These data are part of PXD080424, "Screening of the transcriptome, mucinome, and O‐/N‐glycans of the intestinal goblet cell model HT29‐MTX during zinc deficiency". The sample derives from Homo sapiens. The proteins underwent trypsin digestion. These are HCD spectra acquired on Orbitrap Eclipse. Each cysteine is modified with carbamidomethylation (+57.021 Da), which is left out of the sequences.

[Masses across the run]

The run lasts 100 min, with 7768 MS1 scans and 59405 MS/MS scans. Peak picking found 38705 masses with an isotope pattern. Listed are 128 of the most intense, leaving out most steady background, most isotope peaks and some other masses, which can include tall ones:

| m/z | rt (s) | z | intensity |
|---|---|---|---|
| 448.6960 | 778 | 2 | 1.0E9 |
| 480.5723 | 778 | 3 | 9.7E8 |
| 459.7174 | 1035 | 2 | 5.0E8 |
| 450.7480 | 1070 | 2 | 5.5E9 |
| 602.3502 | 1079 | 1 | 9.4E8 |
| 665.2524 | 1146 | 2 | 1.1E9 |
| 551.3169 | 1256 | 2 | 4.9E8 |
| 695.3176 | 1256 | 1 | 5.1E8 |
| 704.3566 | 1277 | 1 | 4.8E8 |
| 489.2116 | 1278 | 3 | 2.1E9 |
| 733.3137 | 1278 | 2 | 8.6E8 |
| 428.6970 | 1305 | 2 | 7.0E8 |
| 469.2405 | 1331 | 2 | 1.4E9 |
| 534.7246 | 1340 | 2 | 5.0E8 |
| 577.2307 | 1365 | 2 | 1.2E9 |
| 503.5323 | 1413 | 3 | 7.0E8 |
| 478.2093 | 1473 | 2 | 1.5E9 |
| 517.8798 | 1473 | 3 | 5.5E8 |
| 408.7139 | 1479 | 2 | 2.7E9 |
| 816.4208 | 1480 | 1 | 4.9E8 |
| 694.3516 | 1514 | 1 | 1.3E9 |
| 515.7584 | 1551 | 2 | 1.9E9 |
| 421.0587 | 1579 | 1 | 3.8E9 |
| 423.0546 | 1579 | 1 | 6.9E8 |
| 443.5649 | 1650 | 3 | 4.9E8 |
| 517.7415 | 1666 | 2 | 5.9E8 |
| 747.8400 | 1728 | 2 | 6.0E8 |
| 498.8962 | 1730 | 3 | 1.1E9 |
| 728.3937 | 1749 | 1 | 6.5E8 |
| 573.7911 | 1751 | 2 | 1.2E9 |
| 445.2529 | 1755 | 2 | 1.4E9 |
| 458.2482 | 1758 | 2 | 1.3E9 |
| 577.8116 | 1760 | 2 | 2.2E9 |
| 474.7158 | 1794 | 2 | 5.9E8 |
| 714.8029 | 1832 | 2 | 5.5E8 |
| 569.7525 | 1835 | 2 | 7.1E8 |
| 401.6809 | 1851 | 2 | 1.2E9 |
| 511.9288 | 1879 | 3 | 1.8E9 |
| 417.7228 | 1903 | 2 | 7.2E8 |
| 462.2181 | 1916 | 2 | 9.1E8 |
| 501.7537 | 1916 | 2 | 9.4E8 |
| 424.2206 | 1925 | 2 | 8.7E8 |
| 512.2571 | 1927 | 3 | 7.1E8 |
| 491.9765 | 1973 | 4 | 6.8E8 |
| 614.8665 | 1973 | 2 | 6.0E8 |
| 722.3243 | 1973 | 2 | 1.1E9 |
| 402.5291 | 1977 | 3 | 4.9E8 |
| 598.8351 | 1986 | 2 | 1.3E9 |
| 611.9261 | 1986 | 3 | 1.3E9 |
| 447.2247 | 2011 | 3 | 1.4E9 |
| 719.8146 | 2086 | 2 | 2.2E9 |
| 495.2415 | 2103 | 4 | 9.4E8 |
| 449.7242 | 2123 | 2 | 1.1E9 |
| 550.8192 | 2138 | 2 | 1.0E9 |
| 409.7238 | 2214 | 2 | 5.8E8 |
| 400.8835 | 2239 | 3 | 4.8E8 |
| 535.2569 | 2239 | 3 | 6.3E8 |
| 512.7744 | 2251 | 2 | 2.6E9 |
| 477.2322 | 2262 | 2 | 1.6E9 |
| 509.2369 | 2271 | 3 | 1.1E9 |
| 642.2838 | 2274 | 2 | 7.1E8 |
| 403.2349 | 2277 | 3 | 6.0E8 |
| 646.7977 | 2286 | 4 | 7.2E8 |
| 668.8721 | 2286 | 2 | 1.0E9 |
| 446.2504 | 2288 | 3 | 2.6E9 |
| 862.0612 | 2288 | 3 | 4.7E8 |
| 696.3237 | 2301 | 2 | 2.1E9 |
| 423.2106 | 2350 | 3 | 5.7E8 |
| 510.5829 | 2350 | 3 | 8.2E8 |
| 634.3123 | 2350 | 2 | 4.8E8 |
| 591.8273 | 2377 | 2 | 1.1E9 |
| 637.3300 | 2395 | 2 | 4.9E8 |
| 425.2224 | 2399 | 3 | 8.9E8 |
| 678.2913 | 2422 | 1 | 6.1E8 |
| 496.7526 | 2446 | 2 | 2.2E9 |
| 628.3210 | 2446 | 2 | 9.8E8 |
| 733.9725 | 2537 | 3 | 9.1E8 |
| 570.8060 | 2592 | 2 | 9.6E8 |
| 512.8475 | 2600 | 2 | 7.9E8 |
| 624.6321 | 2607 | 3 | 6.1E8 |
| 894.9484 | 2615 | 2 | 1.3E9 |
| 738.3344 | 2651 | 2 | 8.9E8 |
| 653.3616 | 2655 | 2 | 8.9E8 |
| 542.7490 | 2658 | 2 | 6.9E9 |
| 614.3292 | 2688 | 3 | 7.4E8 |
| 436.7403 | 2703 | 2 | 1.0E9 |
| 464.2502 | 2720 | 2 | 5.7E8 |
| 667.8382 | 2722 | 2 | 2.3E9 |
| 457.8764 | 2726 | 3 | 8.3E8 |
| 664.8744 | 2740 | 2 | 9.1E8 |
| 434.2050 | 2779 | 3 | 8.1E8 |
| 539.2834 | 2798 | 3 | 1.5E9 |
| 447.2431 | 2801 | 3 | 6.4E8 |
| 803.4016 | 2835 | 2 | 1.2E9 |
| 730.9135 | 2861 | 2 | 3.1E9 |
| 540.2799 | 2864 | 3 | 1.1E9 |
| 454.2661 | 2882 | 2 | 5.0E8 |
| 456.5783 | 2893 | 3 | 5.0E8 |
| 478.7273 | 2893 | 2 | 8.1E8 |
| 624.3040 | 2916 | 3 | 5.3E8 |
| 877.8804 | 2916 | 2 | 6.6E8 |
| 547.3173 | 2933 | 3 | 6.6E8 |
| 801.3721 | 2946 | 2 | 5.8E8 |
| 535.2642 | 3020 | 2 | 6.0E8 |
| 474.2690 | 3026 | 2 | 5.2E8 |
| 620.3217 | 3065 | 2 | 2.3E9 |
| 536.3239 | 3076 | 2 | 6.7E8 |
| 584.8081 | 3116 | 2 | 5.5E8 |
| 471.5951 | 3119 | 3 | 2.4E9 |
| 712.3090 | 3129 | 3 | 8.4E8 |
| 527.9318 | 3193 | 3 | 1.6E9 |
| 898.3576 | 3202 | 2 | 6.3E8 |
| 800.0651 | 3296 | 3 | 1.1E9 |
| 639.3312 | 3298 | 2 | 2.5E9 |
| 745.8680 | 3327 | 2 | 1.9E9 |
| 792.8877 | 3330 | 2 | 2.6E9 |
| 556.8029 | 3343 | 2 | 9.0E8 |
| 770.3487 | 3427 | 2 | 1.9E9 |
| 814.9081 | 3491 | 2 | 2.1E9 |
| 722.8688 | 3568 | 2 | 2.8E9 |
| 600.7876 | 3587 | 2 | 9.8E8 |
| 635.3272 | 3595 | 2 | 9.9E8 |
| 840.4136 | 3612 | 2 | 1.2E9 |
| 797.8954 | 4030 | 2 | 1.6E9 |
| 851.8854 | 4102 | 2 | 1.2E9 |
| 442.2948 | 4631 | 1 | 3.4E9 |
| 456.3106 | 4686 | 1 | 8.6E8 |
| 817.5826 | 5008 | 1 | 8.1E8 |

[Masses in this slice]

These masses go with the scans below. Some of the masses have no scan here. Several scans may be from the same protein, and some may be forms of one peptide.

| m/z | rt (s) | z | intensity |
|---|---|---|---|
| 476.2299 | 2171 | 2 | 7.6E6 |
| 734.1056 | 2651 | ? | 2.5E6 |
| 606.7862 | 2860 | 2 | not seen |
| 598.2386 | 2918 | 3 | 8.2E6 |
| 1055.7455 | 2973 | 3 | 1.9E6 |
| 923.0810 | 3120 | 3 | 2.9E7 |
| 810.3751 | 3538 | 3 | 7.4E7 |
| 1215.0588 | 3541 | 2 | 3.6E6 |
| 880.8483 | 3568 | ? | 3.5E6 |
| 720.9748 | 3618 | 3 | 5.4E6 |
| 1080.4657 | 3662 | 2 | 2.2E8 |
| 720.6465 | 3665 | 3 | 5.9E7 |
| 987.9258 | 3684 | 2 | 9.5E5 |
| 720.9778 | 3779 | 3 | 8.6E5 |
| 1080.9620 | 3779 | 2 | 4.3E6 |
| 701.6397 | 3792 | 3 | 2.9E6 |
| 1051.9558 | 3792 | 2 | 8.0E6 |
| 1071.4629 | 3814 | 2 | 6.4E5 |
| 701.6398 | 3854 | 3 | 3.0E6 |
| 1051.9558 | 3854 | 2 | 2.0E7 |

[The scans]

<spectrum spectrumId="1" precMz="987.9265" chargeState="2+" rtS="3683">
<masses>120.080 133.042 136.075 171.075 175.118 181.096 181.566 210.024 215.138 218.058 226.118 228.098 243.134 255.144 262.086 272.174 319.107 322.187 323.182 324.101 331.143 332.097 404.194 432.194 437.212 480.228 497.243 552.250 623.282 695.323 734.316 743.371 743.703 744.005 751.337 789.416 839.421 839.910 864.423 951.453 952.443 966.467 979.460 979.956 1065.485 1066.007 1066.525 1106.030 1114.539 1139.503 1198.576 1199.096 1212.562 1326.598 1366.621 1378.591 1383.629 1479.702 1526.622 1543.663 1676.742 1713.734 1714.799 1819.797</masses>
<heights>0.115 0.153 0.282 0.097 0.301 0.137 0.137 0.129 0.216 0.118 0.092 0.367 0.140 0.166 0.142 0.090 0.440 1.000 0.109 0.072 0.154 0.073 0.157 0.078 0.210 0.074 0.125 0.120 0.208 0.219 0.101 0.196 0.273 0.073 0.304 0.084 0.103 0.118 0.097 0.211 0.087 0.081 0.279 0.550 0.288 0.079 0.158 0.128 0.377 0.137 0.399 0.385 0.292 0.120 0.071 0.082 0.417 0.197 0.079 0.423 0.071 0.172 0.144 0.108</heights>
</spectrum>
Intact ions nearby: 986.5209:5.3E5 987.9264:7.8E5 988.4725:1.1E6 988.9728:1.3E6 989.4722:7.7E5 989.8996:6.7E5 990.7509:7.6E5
Potential peptides:
1. TCGLCGNFNSIQADDFR - very high, 99%
Source protein: Mucin-5AC (MUC5AC, P98088)
Peak identities: 120.080 immonium F, 133.042 immonium C(cam), 175.118 y1, 218.058 int. CG, 262.086 b2, 319.107 b3, 322.187 y2, 331.143 int. CGL, 404.194 a4, 432.194 b4, 437.212 y3, 552.250 y4, 623.282 y5, 734.316 y6-NH3, 751.337 y6, 864.423 y7, 951.453 y8, 1065.485 y9, 1212.562 y10, 1326.598 y11, 1366.621 y12-NH3, 1383.629 y12, 1526.622 y13-NH3, 1543.663 y13

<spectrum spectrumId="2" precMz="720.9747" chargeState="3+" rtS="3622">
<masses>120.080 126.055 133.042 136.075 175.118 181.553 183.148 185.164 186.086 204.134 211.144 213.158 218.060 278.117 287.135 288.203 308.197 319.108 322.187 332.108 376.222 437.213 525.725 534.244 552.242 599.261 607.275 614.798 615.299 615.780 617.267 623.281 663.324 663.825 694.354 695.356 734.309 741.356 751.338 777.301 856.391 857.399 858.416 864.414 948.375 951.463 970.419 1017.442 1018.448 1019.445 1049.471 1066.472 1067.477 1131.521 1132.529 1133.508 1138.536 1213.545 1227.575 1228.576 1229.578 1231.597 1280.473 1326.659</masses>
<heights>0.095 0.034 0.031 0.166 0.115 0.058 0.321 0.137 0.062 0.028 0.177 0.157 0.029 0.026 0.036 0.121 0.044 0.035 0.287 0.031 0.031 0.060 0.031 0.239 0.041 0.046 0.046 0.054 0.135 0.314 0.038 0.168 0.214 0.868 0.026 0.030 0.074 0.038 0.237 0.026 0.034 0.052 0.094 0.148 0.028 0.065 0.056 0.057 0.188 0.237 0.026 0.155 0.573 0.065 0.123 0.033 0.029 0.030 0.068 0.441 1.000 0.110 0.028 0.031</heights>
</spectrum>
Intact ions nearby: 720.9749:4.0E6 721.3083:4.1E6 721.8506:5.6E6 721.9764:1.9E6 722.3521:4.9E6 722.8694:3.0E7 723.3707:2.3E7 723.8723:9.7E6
Against scan 1, the neutral mass is about 186.06 Da heavier. The peaks in common include scan 1's y1, y2, y3, y4, y5, y6, y7 and y8.
Potential peptides:
1. GQTCGLCGNFN(deam)SIQADDFR - very high, 99%
Source protein: Mucin-5AC (MUC5AC, P98088)
Peak identities: 120.080 immonium F, 133.042 immonium C(cam), 175.118 y1, 186.086 b2, 287.135 b3, 319.108 int. TCG, 322.187 y2, 437.213 y3, 552.242 y4, 599.261 b6-H2O, 607.275 y10²⁺, 617.267 b6, 623.281 y5, 734.309 y6-NH3, 751.338 y6, 777.301 b7, 864.414 y7, 948.375 b9, 951.463 y8, 1049.471 y9-NH3, 1066.472 y9, 1213.545 y10, 1280.473 b12-NH3

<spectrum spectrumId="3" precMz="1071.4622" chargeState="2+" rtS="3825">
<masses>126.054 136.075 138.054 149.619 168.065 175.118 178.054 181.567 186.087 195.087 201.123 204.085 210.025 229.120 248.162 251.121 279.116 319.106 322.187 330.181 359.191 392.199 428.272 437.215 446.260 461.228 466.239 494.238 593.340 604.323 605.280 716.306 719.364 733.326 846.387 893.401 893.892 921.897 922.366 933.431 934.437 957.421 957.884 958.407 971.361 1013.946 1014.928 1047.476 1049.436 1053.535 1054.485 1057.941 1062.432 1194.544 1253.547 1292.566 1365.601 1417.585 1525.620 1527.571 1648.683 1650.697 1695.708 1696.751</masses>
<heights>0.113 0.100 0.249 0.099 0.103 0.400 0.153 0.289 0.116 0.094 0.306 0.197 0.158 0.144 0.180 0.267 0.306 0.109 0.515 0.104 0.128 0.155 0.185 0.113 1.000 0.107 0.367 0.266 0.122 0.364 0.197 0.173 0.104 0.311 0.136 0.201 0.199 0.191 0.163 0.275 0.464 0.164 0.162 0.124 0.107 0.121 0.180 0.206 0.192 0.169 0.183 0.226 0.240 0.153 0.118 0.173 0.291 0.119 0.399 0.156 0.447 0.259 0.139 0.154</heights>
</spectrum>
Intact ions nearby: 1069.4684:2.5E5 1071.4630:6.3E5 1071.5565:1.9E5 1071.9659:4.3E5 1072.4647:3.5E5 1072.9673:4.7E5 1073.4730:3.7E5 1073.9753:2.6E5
Against scan 2, this peptide measures about 18.99 Da lighter. Shared peaks include that scan's b2, y1, y2 and y3. Moved by the same mass: scan 2's y9 to 1047.476, y10 to 1194.544.
Potential peptides:
1. GQTCGLCGNFNSIQAD(-h2o)DFR - moderate, 80%
Source protein: Mucin-5AC (MUC5AC, P98088), if the peptide is right
Peak identities: 175.118 y1, 186.087 b2, 319.106 int. TCG, 322.187 y2, 437.215 y3, 716.306 y6-NH3, 733.326 y6, 846.387 y7, 933.431 y8, 1047.476 y9, 1062.432 precursor-H2O²⁺, 1194.544 y10, 1365.601 y12, 1525.620 y13, 1695.708 y15

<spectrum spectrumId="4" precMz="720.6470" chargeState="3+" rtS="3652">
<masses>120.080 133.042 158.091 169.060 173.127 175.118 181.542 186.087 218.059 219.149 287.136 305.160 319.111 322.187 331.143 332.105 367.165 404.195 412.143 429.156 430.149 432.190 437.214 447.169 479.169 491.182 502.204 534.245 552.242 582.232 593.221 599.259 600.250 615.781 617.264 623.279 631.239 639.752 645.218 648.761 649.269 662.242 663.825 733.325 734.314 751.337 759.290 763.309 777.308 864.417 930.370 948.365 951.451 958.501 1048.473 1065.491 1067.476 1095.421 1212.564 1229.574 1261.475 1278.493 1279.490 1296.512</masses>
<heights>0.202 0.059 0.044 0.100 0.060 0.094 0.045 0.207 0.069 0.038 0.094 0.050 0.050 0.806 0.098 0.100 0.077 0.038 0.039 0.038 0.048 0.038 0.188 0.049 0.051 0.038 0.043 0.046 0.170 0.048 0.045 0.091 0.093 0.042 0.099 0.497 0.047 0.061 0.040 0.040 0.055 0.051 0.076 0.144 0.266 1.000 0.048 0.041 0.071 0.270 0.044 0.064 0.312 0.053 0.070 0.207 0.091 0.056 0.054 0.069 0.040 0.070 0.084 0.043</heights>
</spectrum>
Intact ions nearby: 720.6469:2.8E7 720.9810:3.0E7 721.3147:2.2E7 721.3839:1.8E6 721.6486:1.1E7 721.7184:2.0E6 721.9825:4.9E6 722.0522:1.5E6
Against scan 2, this peptide measures about 0.98 Da lighter. Recurring here: scan 2's y1, y2, y3, y4, y5, y6, y7 and y8. Shifted by that mass: scan 2's y9 to 1065.491, y10 to 1212.564.
Potential peptides:
1. GQTCGLCGNFNSIQADDFR - very high, 99%
Source protein: Mucin-5AC (MUC5AC, P98088)
Peak identities: 120.080 immonium F, 133.042 immonium C(cam), 158.091 a2, 169.060 b2-NH3, 175.118 y1, 186.087 b2, 218.059 int. CG, 287.136 b3, 305.160 y2-NH3, 322.187 y2, 331.143 int. CGL, 332.105 int. CGN, 367.165 y6-H2O²⁺, 429.156 b4-H2O, 432.190 int. TCGL, 437.214 y3, 447.169 b4, 479.169 int. CGNF, 552.242 y4, 599.259 b6-H2O, 600.250 b6-NH3, 617.264 b6, 623.279 y5, 733.325 y6-H2O, 734.314 y6-NH3, 751.337 y6, 759.290 b7-H2O, 777.308 b7, 864.417 y7, 930.370 b9-H2O, 948.365 b9, 951.451 y8, 1048.473 y9-NH3, 1065.491 y9, 1095.421 b10, 1212.564 y10, 1278.493 b12-H2O, 1279.490 b12-NH3, 1296.512 b12

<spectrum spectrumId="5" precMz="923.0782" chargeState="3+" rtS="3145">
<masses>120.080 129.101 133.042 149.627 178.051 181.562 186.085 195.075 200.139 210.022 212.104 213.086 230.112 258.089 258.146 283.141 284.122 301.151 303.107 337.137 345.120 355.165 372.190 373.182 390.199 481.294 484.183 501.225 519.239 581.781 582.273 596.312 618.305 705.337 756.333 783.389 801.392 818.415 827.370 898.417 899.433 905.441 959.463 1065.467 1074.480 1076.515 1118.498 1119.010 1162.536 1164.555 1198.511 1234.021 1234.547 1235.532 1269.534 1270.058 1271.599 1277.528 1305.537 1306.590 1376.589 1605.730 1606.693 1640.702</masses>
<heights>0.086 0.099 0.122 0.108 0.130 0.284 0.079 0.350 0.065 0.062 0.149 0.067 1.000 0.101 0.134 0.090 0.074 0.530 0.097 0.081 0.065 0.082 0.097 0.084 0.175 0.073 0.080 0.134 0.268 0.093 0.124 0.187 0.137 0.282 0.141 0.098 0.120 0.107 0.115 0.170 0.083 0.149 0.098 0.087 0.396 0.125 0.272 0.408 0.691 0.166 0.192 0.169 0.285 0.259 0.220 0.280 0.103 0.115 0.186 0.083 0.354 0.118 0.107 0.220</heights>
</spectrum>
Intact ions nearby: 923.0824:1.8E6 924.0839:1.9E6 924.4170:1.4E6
Potential peptides:
1. TQAACPNIRN(deam)SFEDPCSLSVENEK - low, 55%
2. TQAACPN(deam)IRNSFEDPCSLSVENEK - very low, 30%
Source protein: Mucin-5AC (MUC5AC, P98088)
Peak identities (first sequence): 120.080 immonium F, 129.101 y1-H2O, 133.042 immonium C(cam), 212.104 b2-H2O, 213.086 b2-NH3, 230.112 b2, 258.089 int. CP, 258.146 y2-H2O, 283.141 b3-H2O, 284.122 b3-NH3, 301.151 b3, 345.120 int. PCS, 355.165 b4-NH3, 372.190 b4, 390.199 y3, 501.225 y4-H2O, 519.239 y4, 581.781 y10²⁺, 596.312 int. PNIRN(deam), 618.305 y5, 705.337 y6, 801.392 y7-NH3, 818.415 y7, 905.441 y8, 1065.467 y9, 1118.498 y19²⁺, 1162.536 y10, 1198.511 y20²⁺, 1234.021 y21²⁺, 1269.534 y22²⁺, 1640.702 y14

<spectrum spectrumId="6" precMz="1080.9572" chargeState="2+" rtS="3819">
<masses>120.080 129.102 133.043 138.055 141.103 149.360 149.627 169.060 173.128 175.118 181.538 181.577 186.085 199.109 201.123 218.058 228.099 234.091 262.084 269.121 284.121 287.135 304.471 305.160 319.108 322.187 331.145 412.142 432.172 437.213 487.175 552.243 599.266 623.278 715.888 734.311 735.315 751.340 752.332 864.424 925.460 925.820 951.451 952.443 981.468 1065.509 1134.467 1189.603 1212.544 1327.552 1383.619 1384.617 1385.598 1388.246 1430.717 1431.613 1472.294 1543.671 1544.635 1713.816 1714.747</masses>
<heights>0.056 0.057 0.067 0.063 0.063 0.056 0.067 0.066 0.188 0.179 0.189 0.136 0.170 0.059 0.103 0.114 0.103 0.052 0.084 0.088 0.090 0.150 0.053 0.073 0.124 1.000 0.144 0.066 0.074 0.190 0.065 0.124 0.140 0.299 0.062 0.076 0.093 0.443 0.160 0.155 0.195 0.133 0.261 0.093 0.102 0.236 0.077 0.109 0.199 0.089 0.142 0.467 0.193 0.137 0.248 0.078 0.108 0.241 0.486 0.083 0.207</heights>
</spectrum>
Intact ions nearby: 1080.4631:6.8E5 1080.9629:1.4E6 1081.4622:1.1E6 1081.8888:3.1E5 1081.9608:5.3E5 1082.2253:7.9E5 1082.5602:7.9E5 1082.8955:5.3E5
Same neutral mass as scan 2, in a different charge state, but 3 min later. A modification may sit on another residue here, which would move the fragments between the two sites. The peaks in common include scan 2's y1, y2, y3, y4, y5, y6, y7 and y8.
Potential peptides:
1. GQTCGLCGN(deam)FNSIQADDFR - high, 95%
Source protein: Mucin-5AC (MUC5AC, P98088)
Peak identities: 120.080 immonium F, 133.043 immonium C(cam), 169.060 b2-NH3, 173.128 int. SI-CO, 175.118 y1, 186.085 b2, 201.123 int. SI, 218.058 int. CG, 234.091 int. TC-CO, 262.084 int. TC, 269.121 b3-H2O, 287.135 b3, 305.160 y2-NH3, 319.108 int. TCG, 322.187 y2, 331.145 int. CGL, 437.213 y3, 552.243 y4, 599.266 b6-H2O, 623.278 y5, 734.311 y6-NH3, 751.340 y6, 864.424 y7, 951.451 y8, 1065.509 y9, 1212.544 y10, 1384.617 y12, 1544.635 y13, 1714.747 y15

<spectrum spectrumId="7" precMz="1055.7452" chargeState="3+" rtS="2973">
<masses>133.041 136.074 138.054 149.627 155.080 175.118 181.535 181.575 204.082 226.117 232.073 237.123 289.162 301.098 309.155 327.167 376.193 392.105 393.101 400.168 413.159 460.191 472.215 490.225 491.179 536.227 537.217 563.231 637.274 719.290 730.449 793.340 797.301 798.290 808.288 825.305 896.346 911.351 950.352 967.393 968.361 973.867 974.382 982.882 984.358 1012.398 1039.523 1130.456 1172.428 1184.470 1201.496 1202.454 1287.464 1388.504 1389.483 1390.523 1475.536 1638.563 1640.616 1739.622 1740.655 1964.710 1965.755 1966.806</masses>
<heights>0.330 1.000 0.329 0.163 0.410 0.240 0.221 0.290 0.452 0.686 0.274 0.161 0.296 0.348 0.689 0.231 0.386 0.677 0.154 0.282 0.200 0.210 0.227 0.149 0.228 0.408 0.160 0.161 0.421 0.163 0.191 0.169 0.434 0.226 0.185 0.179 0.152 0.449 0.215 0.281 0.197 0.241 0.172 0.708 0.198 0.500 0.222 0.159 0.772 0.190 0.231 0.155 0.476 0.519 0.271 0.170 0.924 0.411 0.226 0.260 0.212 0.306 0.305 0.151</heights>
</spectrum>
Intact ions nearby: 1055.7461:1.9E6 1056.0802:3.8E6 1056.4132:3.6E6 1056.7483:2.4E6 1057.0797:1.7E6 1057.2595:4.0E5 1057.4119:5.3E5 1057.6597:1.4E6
Potential peptides:
1. CACVYNGAAYAPGATYSTDCTNCTCSGGR - very high, 99%
Source protein: Mucin-5AC (MUC5AC, P98088)
Peak identities: 133.041 a1, 136.074 immonium Y, 155.080 int. PG, 175.118 y1, 204.082 a2, 226.117 int. APG, 232.073 b2, 289.162 y3, 327.167 int. PGAT, 376.193 y4, 392.105 b3, 491.179 b4, 536.227 y5, 537.217 int. CVYN, 637.274 y6, 797.301 y7, 808.288 b7-NH3, 825.305 b7, 896.346 b8, 911.351 y8, 950.352 b9-NH3, 967.393 b9, 973.867 y18-H2O²⁺, 974.382 y18-NH3²⁺, 982.882 y18²⁺, 1012.398 y9, 1130.456 b10, 1172.428 y10, 1184.470 b11-NH3, 1201.496 b11, 1287.464 y11, 1388.504 y12, 1475.536 y13, 1638.563 y14, 1739.622 y15

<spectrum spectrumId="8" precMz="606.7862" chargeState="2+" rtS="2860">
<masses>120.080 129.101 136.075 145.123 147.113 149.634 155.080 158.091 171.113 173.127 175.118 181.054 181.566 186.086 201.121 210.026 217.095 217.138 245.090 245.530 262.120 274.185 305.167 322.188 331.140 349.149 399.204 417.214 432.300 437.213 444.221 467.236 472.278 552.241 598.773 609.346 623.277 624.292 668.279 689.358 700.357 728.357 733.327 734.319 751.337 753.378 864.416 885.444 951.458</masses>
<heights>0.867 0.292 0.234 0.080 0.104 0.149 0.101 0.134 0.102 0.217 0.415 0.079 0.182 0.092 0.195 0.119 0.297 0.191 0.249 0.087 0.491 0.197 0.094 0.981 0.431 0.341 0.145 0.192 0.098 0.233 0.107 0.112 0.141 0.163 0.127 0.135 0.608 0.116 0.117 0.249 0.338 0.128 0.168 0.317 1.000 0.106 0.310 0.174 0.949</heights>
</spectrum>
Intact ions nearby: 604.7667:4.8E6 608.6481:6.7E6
Against scan 1, this peptide measures about 762.28 Da lighter. Shared peaks include scan 1's y1, y2, y3, y4, y5, y6, y7 and y8.
Potential peptides:
1. FNSIQADDFR - very high, 99%
Source protein: Mucin-5AC (MUC5AC, P98088)
Peak identities: 120.080 immonium F, 158.091 y1-NH3, 173.127 int. SI-CO, 175.118 y1, 201.121 int. SI, 245.090 b2-NH3, 262.120 b2, 305.167 y2-NH3, 322.188 y2, 331.140 b3-H2O, 349.149 b3, 437.213 y3, 444.221 b4-H2O, 552.241 y4, 623.277 y5, 733.327 y6-H2O, 734.319 y6-NH3, 751.337 y6, 864.416 y7, 951.458 y8

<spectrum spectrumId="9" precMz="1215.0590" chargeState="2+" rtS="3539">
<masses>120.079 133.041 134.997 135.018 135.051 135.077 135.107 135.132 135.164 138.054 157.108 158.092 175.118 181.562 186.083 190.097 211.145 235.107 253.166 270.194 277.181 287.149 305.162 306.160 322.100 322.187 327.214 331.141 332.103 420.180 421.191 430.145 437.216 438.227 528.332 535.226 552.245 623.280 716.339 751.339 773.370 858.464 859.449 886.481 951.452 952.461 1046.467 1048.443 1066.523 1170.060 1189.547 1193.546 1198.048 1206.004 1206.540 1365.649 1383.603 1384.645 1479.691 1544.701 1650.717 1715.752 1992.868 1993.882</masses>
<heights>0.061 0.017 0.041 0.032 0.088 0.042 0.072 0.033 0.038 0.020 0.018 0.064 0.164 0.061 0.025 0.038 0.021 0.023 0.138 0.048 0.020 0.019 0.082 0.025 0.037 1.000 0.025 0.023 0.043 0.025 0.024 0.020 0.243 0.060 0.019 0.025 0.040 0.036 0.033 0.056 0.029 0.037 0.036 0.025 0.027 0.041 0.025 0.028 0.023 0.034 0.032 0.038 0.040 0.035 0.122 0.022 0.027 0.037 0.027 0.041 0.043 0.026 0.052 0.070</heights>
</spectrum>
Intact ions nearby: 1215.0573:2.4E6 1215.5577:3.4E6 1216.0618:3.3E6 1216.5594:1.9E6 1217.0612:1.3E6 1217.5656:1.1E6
Relative to scan 4, this peptide measures about 269.18 Da heavier. The peaks in common include scan 4's y1, y2, y3, y4, y5, y6 and y8. Moved by the same mass: scan 4's b4 to 716.339 (b6 here).
Potential peptides:
1. LRGQTCGLCGNFNSIQADDFR - very high, 99%
Source protein: Mucin-5AC (MUC5AC, P98088)
Peak identities: 120.079 immonium F, 157.108 y1-H2O, 158.092 y1-NH3, 175.118 y1, 253.166 b2-NH3, 270.194 b2, 305.162 y2-NH3, 322.187 y2, 327.214 b3, 331.141 int. CGL, 332.103 int. CGN, 420.180 y3-NH3, 437.216 y3, 552.245 y4, 623.280 y5, 716.339 b6, 751.339 y6, 773.370 b7, 951.452 y8, 1046.467 b9, 1206.540 precursor-NH3²⁺, 1383.603 y12, 1992.868 b18, 1993.882 b18 13C

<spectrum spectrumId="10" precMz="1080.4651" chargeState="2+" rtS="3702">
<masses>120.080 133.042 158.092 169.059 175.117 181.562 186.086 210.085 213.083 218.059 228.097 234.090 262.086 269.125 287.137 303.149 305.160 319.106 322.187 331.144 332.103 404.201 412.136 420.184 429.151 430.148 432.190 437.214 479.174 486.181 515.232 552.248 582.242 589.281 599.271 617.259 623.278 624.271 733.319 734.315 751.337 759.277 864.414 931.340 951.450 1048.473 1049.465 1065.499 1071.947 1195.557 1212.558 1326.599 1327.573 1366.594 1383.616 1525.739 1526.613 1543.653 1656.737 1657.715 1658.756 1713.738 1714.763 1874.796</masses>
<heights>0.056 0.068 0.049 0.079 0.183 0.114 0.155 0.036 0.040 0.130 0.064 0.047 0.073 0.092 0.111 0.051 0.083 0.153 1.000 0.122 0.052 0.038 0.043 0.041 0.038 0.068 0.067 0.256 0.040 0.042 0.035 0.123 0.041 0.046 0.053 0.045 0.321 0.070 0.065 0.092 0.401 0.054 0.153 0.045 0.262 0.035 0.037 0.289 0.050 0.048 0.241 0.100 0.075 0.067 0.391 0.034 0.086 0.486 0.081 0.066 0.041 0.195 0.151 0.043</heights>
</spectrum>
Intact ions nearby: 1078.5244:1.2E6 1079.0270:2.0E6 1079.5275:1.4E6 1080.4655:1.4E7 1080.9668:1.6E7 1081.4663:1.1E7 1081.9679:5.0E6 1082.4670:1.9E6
The same neutral mass as scan 4, at another charge. Recurring here: that scan's y3, y4, y5, y6, y7, y8, y9 and y10.
Potential peptides:
1. GQTCGLCGNFNSIQADDFR - very high, 99%
Source protein: Mucin-5AC (MUC5AC, P98088)
Peak identities: 120.080 immonium F, 133.042 immonium C(cam), 158.092 a2, 169.059 b2-NH3, 175.117 y1, 186.086 b2, 218.059 int. CG, 234.090 int. TC-CO, 262.086 int. TC, 269.125 b3-H2O, 287.137 b3, 305.160 y2-NH3, 319.106 int. TCG, 322.187 y2, 331.144 int. CGL, 332.103 int. CGN, 420.184 y3-NH3, 429.151 b4-H2O, 432.190 int. TCGL, 437.214 y3, 486.181 b5-H2O, 552.248 y4, 599.271 b6-H2O, 617.259 b6, 623.278 y5, 733.319 y6-H2O, 734.315 y6-NH3, 751.337 y6, 759.277 b7-H2O, 864.414 y7, 931.340 b9-NH3, 951.450 y8, 1048.473 y9-NH3, 1065.499 y9, 1071.947 precursor-NH3²⁺, 1195.557 y10-NH3, 1212.558 y10, 1326.599 y11, 1366.594 y12-NH3, 1383.616 y12, 1526.613 y13-NH3, 1543.653 y13, 1656.737 y14, 1713.738 y15

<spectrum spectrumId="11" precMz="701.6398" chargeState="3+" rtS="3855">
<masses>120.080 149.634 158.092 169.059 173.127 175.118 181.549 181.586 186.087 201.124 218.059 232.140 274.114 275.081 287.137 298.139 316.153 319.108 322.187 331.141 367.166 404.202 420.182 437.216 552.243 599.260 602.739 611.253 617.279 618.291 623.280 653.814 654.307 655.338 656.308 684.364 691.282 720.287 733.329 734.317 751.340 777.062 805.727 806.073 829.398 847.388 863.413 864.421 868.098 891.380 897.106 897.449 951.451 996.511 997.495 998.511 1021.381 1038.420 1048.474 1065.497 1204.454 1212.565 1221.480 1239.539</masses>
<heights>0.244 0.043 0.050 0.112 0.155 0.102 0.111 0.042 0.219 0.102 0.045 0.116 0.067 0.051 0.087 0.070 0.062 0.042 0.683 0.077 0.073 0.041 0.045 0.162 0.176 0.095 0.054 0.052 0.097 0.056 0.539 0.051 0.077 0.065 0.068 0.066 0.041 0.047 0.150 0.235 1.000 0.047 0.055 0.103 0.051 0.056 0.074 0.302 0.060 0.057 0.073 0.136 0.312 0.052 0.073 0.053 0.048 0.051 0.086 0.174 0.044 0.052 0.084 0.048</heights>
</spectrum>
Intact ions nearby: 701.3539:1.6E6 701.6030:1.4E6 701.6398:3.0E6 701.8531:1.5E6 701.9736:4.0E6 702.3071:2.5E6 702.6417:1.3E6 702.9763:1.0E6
Compared with scan 10, this peptide measures about 57.02 Da lighter. Recurring here: scan 10's y3, y4, y5, y6, y7, y8, y9 and y10.
Potential peptides:
1. QTCGLCGNFNSIQADDFR - very high, 99%
Source protein: Mucin-5AC (MUC5AC, P98088)
Peak identities: 120.080 immonium F, 158.092 y1-NH3, 173.127 int. SI-CO, 175.118 y1, 201.124 int. SI, 218.059 int. CG, 319.108 int. TCG, 322.187 y2, 331.141 int. CGL, 367.166 y6-H2O²⁺, 420.182 y3-NH3, 437.216 y3, 552.243 y4, 623.280 y5, 720.287 b6, 733.329 y6-H2O, 734.317 y6-NH3, 751.340 y6, 847.388 y7-NH3, 864.421 y7, 951.451 y8, 1021.381 b9-NH3, 1038.420 b9, 1048.474 y9-NH3, 1065.497 y9, 1212.565 y10, 1221.480 b11-H2O

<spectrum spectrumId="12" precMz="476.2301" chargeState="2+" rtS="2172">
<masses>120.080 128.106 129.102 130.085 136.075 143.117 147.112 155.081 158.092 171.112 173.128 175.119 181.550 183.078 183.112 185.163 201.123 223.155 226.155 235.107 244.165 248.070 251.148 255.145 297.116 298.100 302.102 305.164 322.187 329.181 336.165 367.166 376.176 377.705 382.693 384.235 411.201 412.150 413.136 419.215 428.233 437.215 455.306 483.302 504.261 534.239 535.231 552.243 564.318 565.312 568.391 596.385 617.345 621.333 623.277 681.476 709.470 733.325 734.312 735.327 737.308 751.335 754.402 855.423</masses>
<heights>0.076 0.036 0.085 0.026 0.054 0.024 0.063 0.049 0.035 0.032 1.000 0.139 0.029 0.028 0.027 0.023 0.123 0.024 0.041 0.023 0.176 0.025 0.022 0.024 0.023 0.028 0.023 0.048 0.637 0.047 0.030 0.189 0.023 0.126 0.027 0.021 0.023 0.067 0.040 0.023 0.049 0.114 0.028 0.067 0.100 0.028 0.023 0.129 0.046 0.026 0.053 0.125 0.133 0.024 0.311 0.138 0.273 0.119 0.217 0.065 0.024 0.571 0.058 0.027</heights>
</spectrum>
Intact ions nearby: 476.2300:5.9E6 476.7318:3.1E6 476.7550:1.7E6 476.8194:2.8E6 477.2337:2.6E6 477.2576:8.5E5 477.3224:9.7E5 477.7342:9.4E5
Against scan 8, the neutral mass is about 261.11 Da lighter. Recurring here: scan 8's y1, y2, y3, y4, y5 and y6.
Potential peptides:
1. SIQADDFR - very high, 99%
Source protein: Mucin-5AC (MUC5AC, P98088)
Peak identities: 120.080 immonium F, 158.092 y1-NH3, 173.128 a2, 175.119 y1, 183.112 b2-H2O, 201.123 b2, 305.164 y2-NH3, 322.187 y2, 329.181 b3, 367.166 y6-H2O²⁺, 376.176 y6²⁺, 437.215 y3, 552.243 y4, 623.277 y5, 733.325 y6-H2O, 734.312 y6-NH3, 751.335 y6

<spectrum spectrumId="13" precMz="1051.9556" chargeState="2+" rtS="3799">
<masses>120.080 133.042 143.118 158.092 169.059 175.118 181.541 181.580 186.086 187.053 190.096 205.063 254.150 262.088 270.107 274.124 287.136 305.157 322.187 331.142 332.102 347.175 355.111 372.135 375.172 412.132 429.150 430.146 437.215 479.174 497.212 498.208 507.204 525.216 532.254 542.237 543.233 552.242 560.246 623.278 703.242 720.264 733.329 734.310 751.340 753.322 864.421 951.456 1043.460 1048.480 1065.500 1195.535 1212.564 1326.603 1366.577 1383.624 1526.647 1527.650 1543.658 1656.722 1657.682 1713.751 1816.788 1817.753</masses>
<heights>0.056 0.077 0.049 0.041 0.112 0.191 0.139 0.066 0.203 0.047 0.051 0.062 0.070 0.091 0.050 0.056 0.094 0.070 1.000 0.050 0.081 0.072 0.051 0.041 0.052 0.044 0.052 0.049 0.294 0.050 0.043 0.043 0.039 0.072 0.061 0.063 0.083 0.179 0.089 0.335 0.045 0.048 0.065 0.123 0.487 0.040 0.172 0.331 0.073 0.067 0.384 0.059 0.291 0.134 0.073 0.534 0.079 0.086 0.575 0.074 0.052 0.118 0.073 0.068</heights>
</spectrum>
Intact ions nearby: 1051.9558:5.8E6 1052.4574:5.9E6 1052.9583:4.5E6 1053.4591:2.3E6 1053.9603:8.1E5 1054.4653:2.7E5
The same neutral mass as scan 11, in a different charge state. The peaks in common include scan 11's y3, y4, y5, y6, y7, y8, y9 and y10.
Potential peptides:
1. QTCGLCGNFNSIQADDFR - very high, 99%
Source protein: Mucin-5AC (MUC5AC, P98088)
Peak identities: 120.080 immonium F, 133.042 immonium C(cam), 158.092 y1-NH3, 175.118 y1, 262.088 int. TC, 274.124 int. LC, 305.157 y2-NH3, 322.187 y2, 331.142 int. CGL, 332.102 int. CGN, 372.135 b3-H2O, 429.150 b4-H2O, 430.146 b4-NH3, 437.215 y3, 479.174 int. CGNF, 532.254 a5, 542.237 b5-H2O, 543.233 b5-NH3, 552.242 y4, 560.246 b5, 623.278 y5, 703.242 b6-NH3, 733.329 y6-H2O, 734.310 y6-NH3, 751.340 y6, 864.421 y7, 951.456 y8, 1043.460 precursor-NH3²⁺, 1048.480 y9-NH3, 1065.500 y9, 1195.535 y10-NH3, 1212.564 y10, 1326.603 y11, 1366.577 y12-NH3, 1383.624 y12, 1526.647 y13-NH3, 1527.650 y13-NH3 13C, 1543.658 y13, 1656.722 y14, 1713.751 y15

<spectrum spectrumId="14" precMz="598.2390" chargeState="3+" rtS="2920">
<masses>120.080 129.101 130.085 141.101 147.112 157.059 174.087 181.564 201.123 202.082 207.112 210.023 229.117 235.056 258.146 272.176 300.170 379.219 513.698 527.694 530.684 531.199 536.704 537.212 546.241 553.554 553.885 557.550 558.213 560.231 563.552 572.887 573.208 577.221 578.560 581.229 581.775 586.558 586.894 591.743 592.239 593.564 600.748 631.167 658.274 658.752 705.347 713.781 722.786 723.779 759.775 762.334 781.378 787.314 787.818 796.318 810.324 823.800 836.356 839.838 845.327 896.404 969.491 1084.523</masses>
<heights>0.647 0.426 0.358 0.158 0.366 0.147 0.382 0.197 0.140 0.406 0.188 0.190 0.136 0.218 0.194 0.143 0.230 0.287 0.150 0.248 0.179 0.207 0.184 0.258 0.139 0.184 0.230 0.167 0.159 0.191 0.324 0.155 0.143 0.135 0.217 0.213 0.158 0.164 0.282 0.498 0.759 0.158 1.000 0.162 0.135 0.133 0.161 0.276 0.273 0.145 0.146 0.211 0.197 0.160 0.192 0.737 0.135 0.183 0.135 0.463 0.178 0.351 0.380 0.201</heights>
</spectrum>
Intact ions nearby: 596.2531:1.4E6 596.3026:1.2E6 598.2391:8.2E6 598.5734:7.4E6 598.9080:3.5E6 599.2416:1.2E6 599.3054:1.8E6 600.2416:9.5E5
Potential peptides:
1. NSFEDPCSLSVENEK with a calcium ion in place of two protons (+37.947 Da); the site is not settled - low, 40%
Source protein: Mucin-5AC (MUC5AC, P98088), if the peptide is right
Peak identities: 120.080 immonium F, 129.101 y1-H2O, 130.085 y1-NH3, 147.112 y1, 174.087 a2, 202.082 b2, 258.146 y2-H2O, 581.775 y10²⁺, 592.239 precursor-H2O³⁺, 631.167 b5, 705.347 y6, 713.781 y12-H2O²⁺, 722.786 y12²⁺, 787.314 y13-H2O²⁺, 787.818 y13-NH3²⁺, 796.318 y13²⁺, 839.838 y14²⁺

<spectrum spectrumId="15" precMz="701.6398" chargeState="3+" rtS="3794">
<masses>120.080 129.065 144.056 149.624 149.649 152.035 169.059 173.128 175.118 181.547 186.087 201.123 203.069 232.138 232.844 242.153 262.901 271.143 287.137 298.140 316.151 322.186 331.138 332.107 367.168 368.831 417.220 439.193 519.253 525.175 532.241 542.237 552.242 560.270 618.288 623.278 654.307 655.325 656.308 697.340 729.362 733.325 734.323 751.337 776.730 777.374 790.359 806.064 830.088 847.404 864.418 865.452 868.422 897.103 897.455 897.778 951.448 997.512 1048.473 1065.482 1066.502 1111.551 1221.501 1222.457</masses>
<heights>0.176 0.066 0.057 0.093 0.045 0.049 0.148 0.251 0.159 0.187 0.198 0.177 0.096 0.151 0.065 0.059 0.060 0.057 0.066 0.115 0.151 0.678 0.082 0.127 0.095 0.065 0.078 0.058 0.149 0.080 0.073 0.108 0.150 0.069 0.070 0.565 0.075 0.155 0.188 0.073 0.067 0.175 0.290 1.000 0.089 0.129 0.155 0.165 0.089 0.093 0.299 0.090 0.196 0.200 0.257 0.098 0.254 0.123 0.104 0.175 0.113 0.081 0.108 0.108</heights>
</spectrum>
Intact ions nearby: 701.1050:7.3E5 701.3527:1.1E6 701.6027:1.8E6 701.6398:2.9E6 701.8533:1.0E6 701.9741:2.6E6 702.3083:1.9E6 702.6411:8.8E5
Same precursor as scan 11. Shared peaks include that scan's y1, y2, y4, y5, y6, y7, y8 and y9.
Potential peptides:
1. QTCGLCGNFNSIQADDFR - high, 90%
Source protein: Mucin-5AC (MUC5AC, P98088)
Peak identities: 120.080 immonium F, 173.128 int. SI-CO, 175.118 y1, 201.123 int. SI, 322.186 y2, 367.168 y6-H2O²⁺, 542.237 b5-H2O, 552.242 y4, 623.278 y5, 733.325 y6-H2O, 751.337 y6, 847.404 y7-NH3, 864.418 y7, 951.448 y8, 1048.473 y9-NH3, 1065.482 y9, 1222.457 b11-NH3

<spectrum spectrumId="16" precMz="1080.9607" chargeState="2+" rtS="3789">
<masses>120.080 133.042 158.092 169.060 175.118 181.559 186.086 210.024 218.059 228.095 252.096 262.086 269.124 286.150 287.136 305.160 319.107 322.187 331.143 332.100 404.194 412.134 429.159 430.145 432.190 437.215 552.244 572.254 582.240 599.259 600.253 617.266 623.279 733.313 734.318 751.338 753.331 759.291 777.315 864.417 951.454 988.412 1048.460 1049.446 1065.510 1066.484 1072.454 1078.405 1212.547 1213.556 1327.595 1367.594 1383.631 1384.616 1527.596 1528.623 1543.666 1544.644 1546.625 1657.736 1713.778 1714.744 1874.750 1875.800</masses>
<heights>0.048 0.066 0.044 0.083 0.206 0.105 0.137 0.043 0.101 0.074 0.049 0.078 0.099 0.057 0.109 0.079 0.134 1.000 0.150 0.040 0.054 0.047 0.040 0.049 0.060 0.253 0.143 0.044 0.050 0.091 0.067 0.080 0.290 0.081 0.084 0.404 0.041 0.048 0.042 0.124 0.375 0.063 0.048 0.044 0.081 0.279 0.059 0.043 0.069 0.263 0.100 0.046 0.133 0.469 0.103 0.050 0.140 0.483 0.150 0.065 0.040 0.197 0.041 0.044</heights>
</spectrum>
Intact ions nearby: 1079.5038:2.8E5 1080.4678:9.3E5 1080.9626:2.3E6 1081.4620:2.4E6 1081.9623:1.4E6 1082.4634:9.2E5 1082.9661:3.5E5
Same neutral mass as scan 2, in a different charge state, but 3 min later. Recurring here: scan 2's y3, y4, y5, y6, y7, y8, y9 and y10.
Potential peptides:
1. GQTCGLCGNFN(deam)SIQADDFR - very high, 99%
Source protein: Mucin-5AC (MUC5AC, P98088)
Peak identities: 120.080 immonium F, 133.042 immonium C(cam), 158.092 a2, 169.060 b2-NH3, 175.118 y1, 186.086 b2, 218.059 int. CG, 262.086 int. TC, 269.124 b3-H2O, 287.136 b3, 305.160 y2-NH3, 319.107 int. TCG, 322.187 y2, 331.143 int. CGL, 332.100 int. CGN, 429.159 b4-H2O, 430.145 b4-NH3, 432.190 int. TCGL, 437.215 y3, 552.244 y4, 599.259 b6-H2O, 600.253 b6-NH3, 617.266 b6, 623.279 y5, 733.313 y6-H2O, 734.318 y6-NH3, 751.338 y6, 759.291 b7-H2O, 777.315 b7, 864.417 y7, 951.454 y8, 988.412 y17²⁺, 1048.460 y9-H2O, 1049.446 y9-NH3, 1066.484 y9, 1072.454 precursor-NH3²⁺, 1078.405 b10-NH3, 1213.556 y10, 1327.595 y11, 1367.594 y12-NH3, 1384.616 y12, 1527.596 y13-NH3, 1544.644 y13, 1657.736 y14, 1714.744 y15, 1874.750 y16

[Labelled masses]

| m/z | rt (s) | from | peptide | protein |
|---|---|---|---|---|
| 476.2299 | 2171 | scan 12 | SIQADDFR | MUC5AC |
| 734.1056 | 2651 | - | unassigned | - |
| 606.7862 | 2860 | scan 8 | FNSIQADDFR | MUC5AC |
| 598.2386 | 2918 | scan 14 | NSFEDPCSLSVENEK + a calcium ion in place of two protons (+37.947 Da) (site open) (only a guess) | MUC5AC, if the peptide is right |
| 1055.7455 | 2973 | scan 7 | CACVYNGAAYAPGATYSTDCTNCTCSGGR | MUC5AC |
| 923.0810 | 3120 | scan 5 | TQAACPNIRN(deam)SFEDPCSLSVENEK (uncertain) | MUC5AC |
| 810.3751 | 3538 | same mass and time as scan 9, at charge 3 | LRGQTCGLCGNFNSIQADDFR | MUC5AC |
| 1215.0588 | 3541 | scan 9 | LRGQTCGLCGNFNSIQADDFR | MUC5AC |
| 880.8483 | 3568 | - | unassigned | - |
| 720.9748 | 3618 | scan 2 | GQTCGLCGNFN(deam)SIQADDFR | MUC5AC |
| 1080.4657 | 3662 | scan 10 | GQTCGLCGNFNSIQADDFR | MUC5AC |
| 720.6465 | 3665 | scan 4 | GQTCGLCGNFNSIQADDFR | MUC5AC |
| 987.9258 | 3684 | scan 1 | TCGLCGNFNSIQADDFR | MUC5AC |
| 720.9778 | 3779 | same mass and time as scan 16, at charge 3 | GQTCGLCGNFN(deam)SIQADDFR | MUC5AC |
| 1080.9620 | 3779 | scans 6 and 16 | GQTCGLCGNFN(deam)SIQADDFR | MUC5AC |
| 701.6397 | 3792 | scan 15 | QTCGLCGNFNSIQADDFR | MUC5AC |
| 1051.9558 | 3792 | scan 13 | QTCGLCGNFNSIQADDFR | MUC5AC |
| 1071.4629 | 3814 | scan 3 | GQTCGLCGNFNSIQAD(-h2o)DFR (uncertain) | MUC5AC, if the peptide is right |
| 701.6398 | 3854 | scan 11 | QTCGLCGNFNSIQADDFR | MUC5AC |
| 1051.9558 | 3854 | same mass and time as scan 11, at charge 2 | QTCGLCGNFNSIQADDFR | MUC5AC |

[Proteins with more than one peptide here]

- Scans 1, 2, 4, 5, 6, 7, 8, 9, 10, 11, 12, 13, 15 and 16: 8 peptides of Mucin-5AC (MUC5AC, P98088). These scans cover residues 394-422, 563-583 and 602-625 of its 5654 residues. Scans 3 and 14 may belong here too.